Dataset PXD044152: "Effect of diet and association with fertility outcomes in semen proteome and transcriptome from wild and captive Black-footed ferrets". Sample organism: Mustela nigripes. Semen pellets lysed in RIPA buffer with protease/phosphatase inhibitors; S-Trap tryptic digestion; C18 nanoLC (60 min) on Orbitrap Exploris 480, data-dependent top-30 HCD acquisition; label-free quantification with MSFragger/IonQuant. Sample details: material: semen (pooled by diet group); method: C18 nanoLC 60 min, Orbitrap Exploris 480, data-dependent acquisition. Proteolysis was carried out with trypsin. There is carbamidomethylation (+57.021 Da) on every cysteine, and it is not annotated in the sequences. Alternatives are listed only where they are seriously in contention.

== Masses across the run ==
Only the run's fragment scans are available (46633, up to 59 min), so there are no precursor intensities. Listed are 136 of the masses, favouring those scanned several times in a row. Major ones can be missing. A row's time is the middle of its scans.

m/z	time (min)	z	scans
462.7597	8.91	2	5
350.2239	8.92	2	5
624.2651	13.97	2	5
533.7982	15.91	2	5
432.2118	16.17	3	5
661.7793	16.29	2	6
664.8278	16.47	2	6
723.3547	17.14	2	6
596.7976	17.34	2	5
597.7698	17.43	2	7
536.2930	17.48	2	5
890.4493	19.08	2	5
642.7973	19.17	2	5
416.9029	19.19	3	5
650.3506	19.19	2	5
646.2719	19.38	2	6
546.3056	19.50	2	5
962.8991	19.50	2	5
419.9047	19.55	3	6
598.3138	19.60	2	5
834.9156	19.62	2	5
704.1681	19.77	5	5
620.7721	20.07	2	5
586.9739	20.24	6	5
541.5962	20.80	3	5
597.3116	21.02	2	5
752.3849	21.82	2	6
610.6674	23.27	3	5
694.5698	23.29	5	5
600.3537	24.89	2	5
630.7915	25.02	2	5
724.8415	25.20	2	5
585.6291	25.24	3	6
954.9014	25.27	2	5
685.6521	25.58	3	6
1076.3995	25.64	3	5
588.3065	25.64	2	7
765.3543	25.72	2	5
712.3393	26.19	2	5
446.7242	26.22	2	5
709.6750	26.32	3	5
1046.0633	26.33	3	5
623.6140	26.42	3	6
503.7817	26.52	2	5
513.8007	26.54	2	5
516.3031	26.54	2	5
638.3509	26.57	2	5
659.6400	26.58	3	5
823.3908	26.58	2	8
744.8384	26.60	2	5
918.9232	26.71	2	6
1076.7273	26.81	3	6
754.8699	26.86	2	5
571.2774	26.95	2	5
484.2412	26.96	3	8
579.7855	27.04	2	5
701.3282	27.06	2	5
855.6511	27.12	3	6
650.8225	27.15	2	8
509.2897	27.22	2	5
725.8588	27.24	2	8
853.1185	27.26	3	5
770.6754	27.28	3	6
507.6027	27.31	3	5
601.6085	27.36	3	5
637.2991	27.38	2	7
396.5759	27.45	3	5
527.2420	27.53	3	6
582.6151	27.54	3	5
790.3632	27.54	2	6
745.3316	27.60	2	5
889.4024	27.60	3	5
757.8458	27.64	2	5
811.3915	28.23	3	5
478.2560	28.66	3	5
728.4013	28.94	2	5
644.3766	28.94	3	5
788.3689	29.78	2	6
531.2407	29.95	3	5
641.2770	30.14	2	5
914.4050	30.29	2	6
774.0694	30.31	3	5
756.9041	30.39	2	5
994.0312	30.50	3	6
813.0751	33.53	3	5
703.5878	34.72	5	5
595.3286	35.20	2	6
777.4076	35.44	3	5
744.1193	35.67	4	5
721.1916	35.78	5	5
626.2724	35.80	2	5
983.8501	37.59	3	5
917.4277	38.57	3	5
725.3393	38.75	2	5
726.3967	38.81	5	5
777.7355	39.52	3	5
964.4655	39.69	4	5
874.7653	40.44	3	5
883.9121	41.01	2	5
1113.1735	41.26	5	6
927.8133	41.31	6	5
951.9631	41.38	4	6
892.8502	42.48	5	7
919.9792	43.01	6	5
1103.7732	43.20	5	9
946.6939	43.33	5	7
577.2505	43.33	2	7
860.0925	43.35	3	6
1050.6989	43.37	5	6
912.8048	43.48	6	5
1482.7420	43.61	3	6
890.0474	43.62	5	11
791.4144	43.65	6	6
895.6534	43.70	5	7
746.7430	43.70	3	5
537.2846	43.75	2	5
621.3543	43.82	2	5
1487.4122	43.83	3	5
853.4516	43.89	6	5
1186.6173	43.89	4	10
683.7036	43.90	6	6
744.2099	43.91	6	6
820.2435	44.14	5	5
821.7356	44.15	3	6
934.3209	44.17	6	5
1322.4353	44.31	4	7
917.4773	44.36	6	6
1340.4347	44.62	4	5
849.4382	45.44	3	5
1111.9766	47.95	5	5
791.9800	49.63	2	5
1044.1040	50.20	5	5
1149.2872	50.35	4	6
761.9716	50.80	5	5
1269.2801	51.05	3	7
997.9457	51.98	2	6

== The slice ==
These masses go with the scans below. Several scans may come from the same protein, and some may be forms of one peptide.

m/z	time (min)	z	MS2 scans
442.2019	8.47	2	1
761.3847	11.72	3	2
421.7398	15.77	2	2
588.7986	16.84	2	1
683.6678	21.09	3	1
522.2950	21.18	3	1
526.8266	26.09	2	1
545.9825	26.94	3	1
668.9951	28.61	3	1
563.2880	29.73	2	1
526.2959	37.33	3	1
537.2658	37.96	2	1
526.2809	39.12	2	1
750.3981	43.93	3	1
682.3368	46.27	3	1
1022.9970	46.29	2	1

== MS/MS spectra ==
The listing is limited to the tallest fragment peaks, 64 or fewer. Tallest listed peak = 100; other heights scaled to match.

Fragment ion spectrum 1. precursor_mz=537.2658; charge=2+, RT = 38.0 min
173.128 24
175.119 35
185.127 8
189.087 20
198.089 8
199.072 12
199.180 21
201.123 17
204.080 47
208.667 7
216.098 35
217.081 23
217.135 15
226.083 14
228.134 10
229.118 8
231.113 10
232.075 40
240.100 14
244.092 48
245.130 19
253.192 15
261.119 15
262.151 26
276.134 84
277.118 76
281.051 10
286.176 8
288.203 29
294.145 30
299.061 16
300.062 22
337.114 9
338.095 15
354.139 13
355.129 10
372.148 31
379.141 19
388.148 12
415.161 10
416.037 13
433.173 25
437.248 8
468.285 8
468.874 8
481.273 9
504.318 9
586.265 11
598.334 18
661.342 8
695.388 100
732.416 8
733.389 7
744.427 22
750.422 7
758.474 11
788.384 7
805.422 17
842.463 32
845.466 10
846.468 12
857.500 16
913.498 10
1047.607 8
Fragment annotation:
175.12  y1 +R
598.33  y4 +FLY
695.39  y5 +P
842.46  y6 +F
913.50  y7 +A
232.08  b2 +CA
379.14  b3 +F
204.08  a2
Leading candidate: CAFPFLYR
Posterior probability: 0.98
Runners-up: nothing close

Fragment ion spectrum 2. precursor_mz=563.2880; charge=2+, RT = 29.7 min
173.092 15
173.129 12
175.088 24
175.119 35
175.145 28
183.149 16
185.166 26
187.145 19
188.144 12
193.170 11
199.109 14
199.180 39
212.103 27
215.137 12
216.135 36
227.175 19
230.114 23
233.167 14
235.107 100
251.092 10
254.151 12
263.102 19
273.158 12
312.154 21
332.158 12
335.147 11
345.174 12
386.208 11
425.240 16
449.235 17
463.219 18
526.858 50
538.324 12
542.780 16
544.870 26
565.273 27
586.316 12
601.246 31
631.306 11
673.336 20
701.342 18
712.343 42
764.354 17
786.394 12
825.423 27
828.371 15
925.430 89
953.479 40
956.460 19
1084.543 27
Fragment annotation:
175.12  y1 +R
565.27  y5
712.34  y6 +F
825.42  y7 +L
953.48  y9 +GA
173.09  b2 +TA
230.11  b3 +G
212.10  b3-18
Leading candidate: TAGALFGEGFR
Posterior probability: 0.99
Runners-up: nothing close

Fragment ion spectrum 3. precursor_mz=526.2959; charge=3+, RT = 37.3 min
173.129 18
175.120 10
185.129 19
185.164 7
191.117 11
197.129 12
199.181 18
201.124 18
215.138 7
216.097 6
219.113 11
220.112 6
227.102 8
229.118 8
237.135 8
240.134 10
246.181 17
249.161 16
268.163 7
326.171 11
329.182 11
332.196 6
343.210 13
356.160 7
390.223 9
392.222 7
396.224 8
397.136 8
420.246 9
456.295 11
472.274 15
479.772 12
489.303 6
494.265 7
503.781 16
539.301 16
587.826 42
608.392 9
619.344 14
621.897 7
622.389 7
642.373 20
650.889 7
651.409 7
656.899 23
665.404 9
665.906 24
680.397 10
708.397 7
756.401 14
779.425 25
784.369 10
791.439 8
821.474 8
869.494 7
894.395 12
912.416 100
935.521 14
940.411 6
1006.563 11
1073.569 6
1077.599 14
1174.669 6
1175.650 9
Fragment annotation:
175.12  y1 +R
343.21  y3 +AP
456.30  y4 +L
779.43  y6 +HW
390.22  y6^2
1006.56  y9 +AGV
503.78  y9^2
1077.60  y10 +A
539.30  y10^2
1174.67  y11 +P
587.83  y11^2
185.13  b2 +LA
332.20  b3 +F
642.37  b7
935.52  b10 +GVH
240.13  internal-APA
396.22  internal-PAAGV
Leading candidate: LAFAPAAGVHWLAPR
Posterior probability: 0.99
Runners-up: nothing close

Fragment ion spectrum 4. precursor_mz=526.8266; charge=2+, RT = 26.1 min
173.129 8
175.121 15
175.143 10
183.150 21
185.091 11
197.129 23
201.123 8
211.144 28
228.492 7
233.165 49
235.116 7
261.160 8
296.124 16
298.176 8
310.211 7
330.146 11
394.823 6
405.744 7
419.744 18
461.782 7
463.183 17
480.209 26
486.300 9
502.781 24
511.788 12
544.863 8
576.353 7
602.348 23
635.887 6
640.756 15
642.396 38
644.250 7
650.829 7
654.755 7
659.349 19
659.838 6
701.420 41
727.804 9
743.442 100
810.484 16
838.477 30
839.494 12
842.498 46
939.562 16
Fragment annotation:
175.12  y1 +R
486.30  y4 +LTP
642.40  y6 +GV
743.44  y7 +T
842.50  y8 +V
939.56  y9 +P
211.14  b2 +LP
310.21  b3 +V
183.15  a2
298.18  internal-PVT
Leading candidate: LPVTGVLTPR
Posterior probability: 0.99
Runners-up: nothing close

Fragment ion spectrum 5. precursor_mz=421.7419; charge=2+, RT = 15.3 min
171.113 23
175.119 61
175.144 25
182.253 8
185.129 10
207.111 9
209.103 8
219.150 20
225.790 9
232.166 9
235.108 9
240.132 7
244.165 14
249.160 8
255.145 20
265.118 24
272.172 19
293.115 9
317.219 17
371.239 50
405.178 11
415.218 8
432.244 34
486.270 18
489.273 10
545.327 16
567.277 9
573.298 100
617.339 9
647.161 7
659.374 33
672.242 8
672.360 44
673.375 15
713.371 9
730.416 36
Fragment annotation:
175.12  y1 +R
272.17  y2 +P
371.24  y3 +V
486.27  y4 +D
573.30  y5 +S
672.36  y6 +V
171.11  b2 +GL
255.15  y2-17
415.22  internal-LVSD
Leading candidate: GLVSDVPR
Posterior probability: 0.99
Runners-up: nothing close

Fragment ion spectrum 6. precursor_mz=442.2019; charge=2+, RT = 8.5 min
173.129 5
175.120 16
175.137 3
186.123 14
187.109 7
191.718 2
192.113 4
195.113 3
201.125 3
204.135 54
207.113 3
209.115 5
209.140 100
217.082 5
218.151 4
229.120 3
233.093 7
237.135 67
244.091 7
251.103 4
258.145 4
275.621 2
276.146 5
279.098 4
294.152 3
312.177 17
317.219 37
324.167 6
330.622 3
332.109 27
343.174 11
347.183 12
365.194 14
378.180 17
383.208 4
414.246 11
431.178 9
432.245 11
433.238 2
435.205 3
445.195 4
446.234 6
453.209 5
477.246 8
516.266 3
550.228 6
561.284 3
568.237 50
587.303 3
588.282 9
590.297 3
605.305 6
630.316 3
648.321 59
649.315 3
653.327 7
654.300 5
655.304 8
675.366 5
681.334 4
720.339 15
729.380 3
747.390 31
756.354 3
Fragment annotation:
218.15  y2 +AK
378.18  y3 +C
477.25  y4 +V
605.31  y5 +Q
720.34  y6 +D
279.10  b2 +YD
201.13  y2-17
588.28  y5-17
251.10  a2
Leading candidate: YDQVCAK
Posterior probability: 0.90
Runners-up: nothing close
Probably co-isolated: HVSEDLGK/2 at m/z 442.73, with y2 204.14, b2 237.14, y3 317.22, b3 324.17, y4 432.25, b4 453.21, y5 561.28, b5 568.24, y6 648.32, y7 747.39

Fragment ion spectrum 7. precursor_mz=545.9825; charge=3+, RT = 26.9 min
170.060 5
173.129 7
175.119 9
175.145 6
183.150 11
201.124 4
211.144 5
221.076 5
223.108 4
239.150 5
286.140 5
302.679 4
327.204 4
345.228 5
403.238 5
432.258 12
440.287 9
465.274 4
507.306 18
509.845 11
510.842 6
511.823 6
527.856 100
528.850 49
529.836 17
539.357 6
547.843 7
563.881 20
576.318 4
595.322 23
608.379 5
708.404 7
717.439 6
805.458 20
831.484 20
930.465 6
Fragment annotation:
175.12  y1 +R
432.26  y4 +GTV
595.32  y5 +Y
708.40  y6 +L
805.46  y7 +P
403.24  y7^2
507.31  b5
302.68  b6^2 +P
717.44  b7 +L
831.48  b8 +N
239.15  b2-17
576.32  internal-PPGPLN
Leading candidate: VRPPGPLNPLYGTVR
Posterior probability: 0.99
Runners-up: nothing close

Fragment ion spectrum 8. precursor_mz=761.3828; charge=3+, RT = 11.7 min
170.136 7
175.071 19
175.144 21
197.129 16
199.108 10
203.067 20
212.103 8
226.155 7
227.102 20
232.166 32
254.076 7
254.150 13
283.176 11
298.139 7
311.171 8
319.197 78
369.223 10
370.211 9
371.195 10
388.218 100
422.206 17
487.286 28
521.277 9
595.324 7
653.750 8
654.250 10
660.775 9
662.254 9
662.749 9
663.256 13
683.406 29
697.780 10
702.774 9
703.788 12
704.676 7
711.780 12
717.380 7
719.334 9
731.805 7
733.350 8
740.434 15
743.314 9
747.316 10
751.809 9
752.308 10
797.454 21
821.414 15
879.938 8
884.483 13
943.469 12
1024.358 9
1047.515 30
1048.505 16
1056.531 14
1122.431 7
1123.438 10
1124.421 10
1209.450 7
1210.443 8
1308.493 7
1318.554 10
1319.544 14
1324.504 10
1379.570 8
Fragment annotation:
369.22  y3 +PPR
595.32  y5 +PE
821.41  y7 +PE
1047.52  y9 +PE
943.47  y18^2
1056.53  y20^2 +PE
733.35  b8-17
Leading candidate: VAPEAGPQSAAQKPEPEPEPPR
Posterior probability: 0.90
Runners-up: nothing close

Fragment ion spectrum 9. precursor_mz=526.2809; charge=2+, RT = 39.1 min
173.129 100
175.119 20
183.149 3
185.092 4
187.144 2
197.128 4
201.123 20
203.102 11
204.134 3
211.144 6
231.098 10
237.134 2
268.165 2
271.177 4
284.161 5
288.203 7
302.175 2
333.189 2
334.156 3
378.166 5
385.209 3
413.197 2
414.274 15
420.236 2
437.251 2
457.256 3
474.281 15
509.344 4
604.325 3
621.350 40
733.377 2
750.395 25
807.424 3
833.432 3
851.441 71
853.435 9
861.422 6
Fragment annotation:
175.12  y1 +R
288.20  y2 +L
474.28  y3 +W
621.35  y4 +F
750.40  y5 +E
851.44  y6 +T
201.12  b2 +SL
271.18  y2-17
457.26  y3-17
604.33  y4-17
833.43  y6-18
284.16  b3-18
173.13  a2
203.10  internal-TE-28
231.10  internal-TE
334.16  internal-FW
378.17  internal-TEF
Leading candidate: SLTEFWLR
Posterior probability: 0.99
Runners-up: nothing close

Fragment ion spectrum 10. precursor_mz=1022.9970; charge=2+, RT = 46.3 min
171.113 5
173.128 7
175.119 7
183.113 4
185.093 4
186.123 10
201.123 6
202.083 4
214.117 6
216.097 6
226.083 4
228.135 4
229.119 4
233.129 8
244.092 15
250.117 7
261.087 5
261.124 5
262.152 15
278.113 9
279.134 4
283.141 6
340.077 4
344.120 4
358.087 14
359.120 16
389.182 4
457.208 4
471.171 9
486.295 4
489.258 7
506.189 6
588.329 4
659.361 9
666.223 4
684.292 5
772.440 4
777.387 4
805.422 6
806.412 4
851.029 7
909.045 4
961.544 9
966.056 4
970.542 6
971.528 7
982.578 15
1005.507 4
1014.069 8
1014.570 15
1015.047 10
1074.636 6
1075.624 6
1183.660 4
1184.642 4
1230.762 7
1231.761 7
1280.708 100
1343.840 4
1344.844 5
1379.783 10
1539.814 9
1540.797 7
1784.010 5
Fragment annotation:
175.12  y1 +R
489.26  y3 +WQ
588.33  y4 +V
659.36  y5 +A
772.44  y6 +L
982.58  y8 +PL
1183.66  y10 +SN
1280.71  y11 +P
1379.78  y12 +V
1539.81  y13 +C
244.09  b2 +NE
359.12  b3 +D
506.19  b4 +F
666.22  b5 +C
226.08  b2-18
216.10  a2
171.11  internal-AV
185.09  internal-PS
202.08  internal-SN
Leading candidate: NEDFCVPSNPLLAVWQR
Posterior probability: 0.99
Runners-up: nothing close

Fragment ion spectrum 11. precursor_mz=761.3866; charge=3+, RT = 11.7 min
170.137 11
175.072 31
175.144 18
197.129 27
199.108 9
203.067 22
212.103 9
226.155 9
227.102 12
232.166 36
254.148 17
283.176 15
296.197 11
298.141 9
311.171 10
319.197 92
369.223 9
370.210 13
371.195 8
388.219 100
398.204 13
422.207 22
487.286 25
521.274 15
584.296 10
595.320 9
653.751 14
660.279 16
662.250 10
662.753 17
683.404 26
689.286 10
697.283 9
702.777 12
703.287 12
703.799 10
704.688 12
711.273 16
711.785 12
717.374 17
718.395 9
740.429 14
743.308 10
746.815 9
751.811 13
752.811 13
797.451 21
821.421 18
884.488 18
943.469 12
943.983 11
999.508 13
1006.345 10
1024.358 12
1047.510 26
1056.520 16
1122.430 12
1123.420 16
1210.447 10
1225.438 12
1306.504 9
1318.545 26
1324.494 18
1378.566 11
The same precursor as scan 8 and at about the same time. The peaks in common include that scan's y3, y5, y7, y9, y18^2 and y20^2.
Fragment annotation:
369.22  y3 +PPR
595.32  y5 +PE
821.42  y7 +PE
1047.51  y9 +PE
943.47  y18^2
1056.52  y20^2 +PE
Leading candidate: VAPEAGPQSAAQKPEPEPEPPR
Posterior probability: 0.90
Runners-up: nothing close

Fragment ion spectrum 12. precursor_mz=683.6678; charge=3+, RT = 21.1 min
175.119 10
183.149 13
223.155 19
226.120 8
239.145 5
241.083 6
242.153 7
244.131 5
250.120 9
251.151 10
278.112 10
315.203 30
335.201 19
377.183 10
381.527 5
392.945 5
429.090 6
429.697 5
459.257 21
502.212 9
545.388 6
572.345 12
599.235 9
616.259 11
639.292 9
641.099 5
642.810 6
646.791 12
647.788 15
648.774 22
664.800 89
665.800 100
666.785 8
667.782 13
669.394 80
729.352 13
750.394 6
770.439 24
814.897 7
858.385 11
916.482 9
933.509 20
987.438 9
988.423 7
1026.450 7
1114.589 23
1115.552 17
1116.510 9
Fragment annotation:
315.20  y3 +PAK
459.26  y5 +GS
572.35  y6 +I
669.39  y7 +P
335.20  y7^2
770.44  y8 +T
933.51  y9 +Y
244.13  b2 +DK
502.21  b4 +EE
616.26  b5 +N
729.35  b6 +L
858.39  b7 +E
429.70  b7^2
987.44  b8 +E
916.48  y9-17
226.12  b2-18
599.24  b5-17
Leading candidate: DKEENLEEQYTPIGSPAK via the M+1 peak
Posterior probability: 0.99
Runners-up: nothing close

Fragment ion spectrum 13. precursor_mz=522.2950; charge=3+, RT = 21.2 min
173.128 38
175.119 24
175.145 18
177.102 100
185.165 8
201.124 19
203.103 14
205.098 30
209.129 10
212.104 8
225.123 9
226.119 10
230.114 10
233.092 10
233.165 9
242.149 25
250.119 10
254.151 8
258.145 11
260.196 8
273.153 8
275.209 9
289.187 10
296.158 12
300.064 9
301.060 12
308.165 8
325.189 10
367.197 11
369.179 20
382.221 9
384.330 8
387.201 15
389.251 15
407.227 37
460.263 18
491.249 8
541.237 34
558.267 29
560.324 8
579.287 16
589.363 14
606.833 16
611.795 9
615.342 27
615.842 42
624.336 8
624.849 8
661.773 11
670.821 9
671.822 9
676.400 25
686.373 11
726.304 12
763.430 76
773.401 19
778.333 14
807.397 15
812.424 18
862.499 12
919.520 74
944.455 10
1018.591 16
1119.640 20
Fragment annotation:
275.21  y2 +KK
389.25  y3 +N
589.36  y5 +SI
676.40  y6 +S
763.43  y7 +S
382.22  y7^2
862.50  y8 +V
919.52  y9 +G
460.26  y9^2
1018.59  y10 +V
1119.64  y11 +T
560.32  y11^2
205.10  b2 +GF
615.34  y12-18^2
615.84  y12-17^2
177.10  a2
173.13  internal-TV-28
201.12  internal-TV
212.10  internal-QT-18
230.11  internal-QT
242.15  internal-IQ
258.15  internal-TVG
Leading candidate: GFIQTVGVSSSINKK
Posterior probability: 0.99
Runners-up: nothing close

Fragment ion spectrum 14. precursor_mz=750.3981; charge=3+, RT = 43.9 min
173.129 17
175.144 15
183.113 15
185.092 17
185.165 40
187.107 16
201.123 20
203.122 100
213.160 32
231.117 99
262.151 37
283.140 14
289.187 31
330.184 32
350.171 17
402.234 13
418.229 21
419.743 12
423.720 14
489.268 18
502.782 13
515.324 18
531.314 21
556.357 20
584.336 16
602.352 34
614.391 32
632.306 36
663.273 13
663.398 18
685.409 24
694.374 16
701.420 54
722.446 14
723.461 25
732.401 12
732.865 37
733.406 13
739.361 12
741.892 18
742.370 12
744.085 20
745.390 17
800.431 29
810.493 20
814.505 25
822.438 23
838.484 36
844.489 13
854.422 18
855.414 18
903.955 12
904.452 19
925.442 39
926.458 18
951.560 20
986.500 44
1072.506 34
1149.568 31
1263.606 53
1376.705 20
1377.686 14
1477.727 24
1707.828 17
Fragment annotation:
556.36  y5
685.41  y6 +E
800.43  y7 +D
986.50  y8 +W
1149.57  y9 +Y
1263.61  y10 +N
632.31  y10^2
1376.71  y11 +L
1477.73  y12 +T
739.36  y12^2
1707.83  y14 +TE
854.42  y14^2
903.96  y15^2 +V
231.12  b2 +VM
330.18  b3 +V
203.12  a2
904.45  y15^2 isotope
Leading candidate: VMVIVTETLNYWDEGVRPK
Posterior probability: 0.90
Runners-up: nothing close

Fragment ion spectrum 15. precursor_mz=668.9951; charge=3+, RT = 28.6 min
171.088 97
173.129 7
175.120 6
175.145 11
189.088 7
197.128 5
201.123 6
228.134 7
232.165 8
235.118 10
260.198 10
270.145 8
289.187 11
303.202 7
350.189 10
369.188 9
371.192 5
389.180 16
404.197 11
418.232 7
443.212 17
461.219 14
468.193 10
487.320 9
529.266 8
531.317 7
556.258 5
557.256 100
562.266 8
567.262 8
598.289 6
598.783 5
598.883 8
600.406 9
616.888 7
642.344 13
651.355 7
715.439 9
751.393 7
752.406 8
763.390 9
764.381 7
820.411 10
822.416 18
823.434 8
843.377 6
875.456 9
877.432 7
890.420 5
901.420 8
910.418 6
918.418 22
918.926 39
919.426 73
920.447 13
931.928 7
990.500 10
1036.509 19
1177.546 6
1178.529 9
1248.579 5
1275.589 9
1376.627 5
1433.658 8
Fragment annotation:
260.20  y2 +LK
487.32  y5 +GAV
600.41  y6 +L
715.44  y7 +D
875.46  y8 +C
990.50  y9 +D
189.09  b2 +ST
270.15  b3-18
Leading candidate: STVPHSYATADCDLGAVLK
Posterior probability: 0.90
Runners-up: nothing close

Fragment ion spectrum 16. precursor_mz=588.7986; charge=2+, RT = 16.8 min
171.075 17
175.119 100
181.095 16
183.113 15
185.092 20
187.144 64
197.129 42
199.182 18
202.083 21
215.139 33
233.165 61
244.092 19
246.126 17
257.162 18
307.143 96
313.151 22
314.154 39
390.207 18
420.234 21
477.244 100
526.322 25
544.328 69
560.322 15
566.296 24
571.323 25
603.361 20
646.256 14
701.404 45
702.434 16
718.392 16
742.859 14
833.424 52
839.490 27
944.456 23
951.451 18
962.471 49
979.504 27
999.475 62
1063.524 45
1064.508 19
Fragment annotation:
307.14  y2 +CK
420.23  y3 +I
477.24  y4 +G
718.39  y6 +QI
833.42  y7 +D
962.47  y8 +E
1063.52  y9 +T
215.14  b2 +LT
944.46  y8-18
197.13  b2-18
187.14  a2
Leading candidate: LTEDQIGICK
Posterior probability: 0.99
Runners-up: nothing close

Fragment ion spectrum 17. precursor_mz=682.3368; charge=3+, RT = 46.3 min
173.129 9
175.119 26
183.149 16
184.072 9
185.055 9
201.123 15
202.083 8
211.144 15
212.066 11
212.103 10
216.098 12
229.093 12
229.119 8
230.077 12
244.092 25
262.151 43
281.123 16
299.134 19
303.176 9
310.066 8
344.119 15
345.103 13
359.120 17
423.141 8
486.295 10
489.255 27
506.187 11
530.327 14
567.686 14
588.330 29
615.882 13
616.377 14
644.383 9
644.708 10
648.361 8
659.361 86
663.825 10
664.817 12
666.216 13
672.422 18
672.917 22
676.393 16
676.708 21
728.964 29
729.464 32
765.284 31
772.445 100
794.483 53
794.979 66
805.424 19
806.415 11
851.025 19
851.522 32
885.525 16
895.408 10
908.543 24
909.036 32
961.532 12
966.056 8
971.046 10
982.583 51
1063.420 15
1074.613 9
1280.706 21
Same neutral mass as scan 10, in a different charge state and at about the same time. The peaks in common include scan 10's b5, y1, y3, y4, y5, y6, y8 and y11.
Fragment annotation:
175.12  y1 +R
303.18  y2 +Q
489.26  y3 +W
588.33  y4 +V
659.36  y5 +A
772.45  y6 +L
885.53  y7 +L
982.58  y8 +P
1280.71  y11 +PSN
244.09  b2 +NE
359.12  b3 +D
506.19  b4 +F
666.22  b5 +C
765.28  b6 +V
1063.42  b9 +PSN
216.10  a2
281.12  internal-PSN-18
299.13  internal-PSN
Leading candidate: NEDFCVPSNPLLAVWQR
Posterior probability: 0.99
Runners-up: nothing close

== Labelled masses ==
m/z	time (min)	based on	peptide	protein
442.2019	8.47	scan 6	YDQVCAK	Patched domain-containing protein 3 (M3YGR2)
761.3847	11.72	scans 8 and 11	VAPEAGPQSAAQKPEPEPEPPR	Patched domain-containing protein 3 (M3YGR2)
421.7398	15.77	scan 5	GLVSDVPR	PROM2
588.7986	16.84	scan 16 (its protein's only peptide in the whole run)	LTEDQIGICK	DEFB109B (rests on one peptide)
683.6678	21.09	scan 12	DKEENLEEQYTPIGSPAK via the M+1 peak	Patched domain-containing protein 3 (M3YGR2)
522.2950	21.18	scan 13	GFIQTVGVSSSINKK	Patched domain-containing protein 3 (M3YGR2)
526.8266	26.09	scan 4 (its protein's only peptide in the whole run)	LPVTGVLTPR	MMP7 (rests on one peptide)
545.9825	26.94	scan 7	VRPPGPLNPLYGTVR	PROM2
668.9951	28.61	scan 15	STVPHSYATADCDLGAVLK	PDHX
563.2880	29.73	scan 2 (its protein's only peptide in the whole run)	TAGALFGEGFR	ATPase family AAA domain-containing protein 3 (A0A8U0UKA6) (rests on one peptide)
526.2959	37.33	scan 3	LAFAPAAGVHWLAPR	PROM2
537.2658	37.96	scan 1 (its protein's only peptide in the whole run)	CAFPFLYR	Fibronectin type-II domain-containing protein (M3XZ70) (rests on one peptide)
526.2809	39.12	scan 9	SLTEFWLR	Patched domain-containing protein 3 (M3YGR2)
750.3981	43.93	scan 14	VMVIVTETLNYWDEGVRPK	Patched domain-containing protein 3 (M3YGR2)
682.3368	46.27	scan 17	NEDFCVPSNPLLAVWQR	Patched domain-containing protein 3 (M3YGR2)
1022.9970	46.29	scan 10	NEDFCVPSNPLLAVWQR	Patched domain-containing protein 3 (M3YGR2)

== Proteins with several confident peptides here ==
- Scans 3, 5 and 7: 3 peptides of Prominin-2 (PROM2, M3YCJ1, Mustela putorius). These scans cover residues 39-68 and 198-205 of its 832 residues.
- Scans 6, 8, 9, 10, 11, 12, 13, 14 and 17: 7 peptides of Patched domain-containing protein 3 (M3YGR2, Mustela putorius). These scans cover residues 8-29, 179-196, 268-291, 677-695, 701-708 and 753-767 of its 953 residues.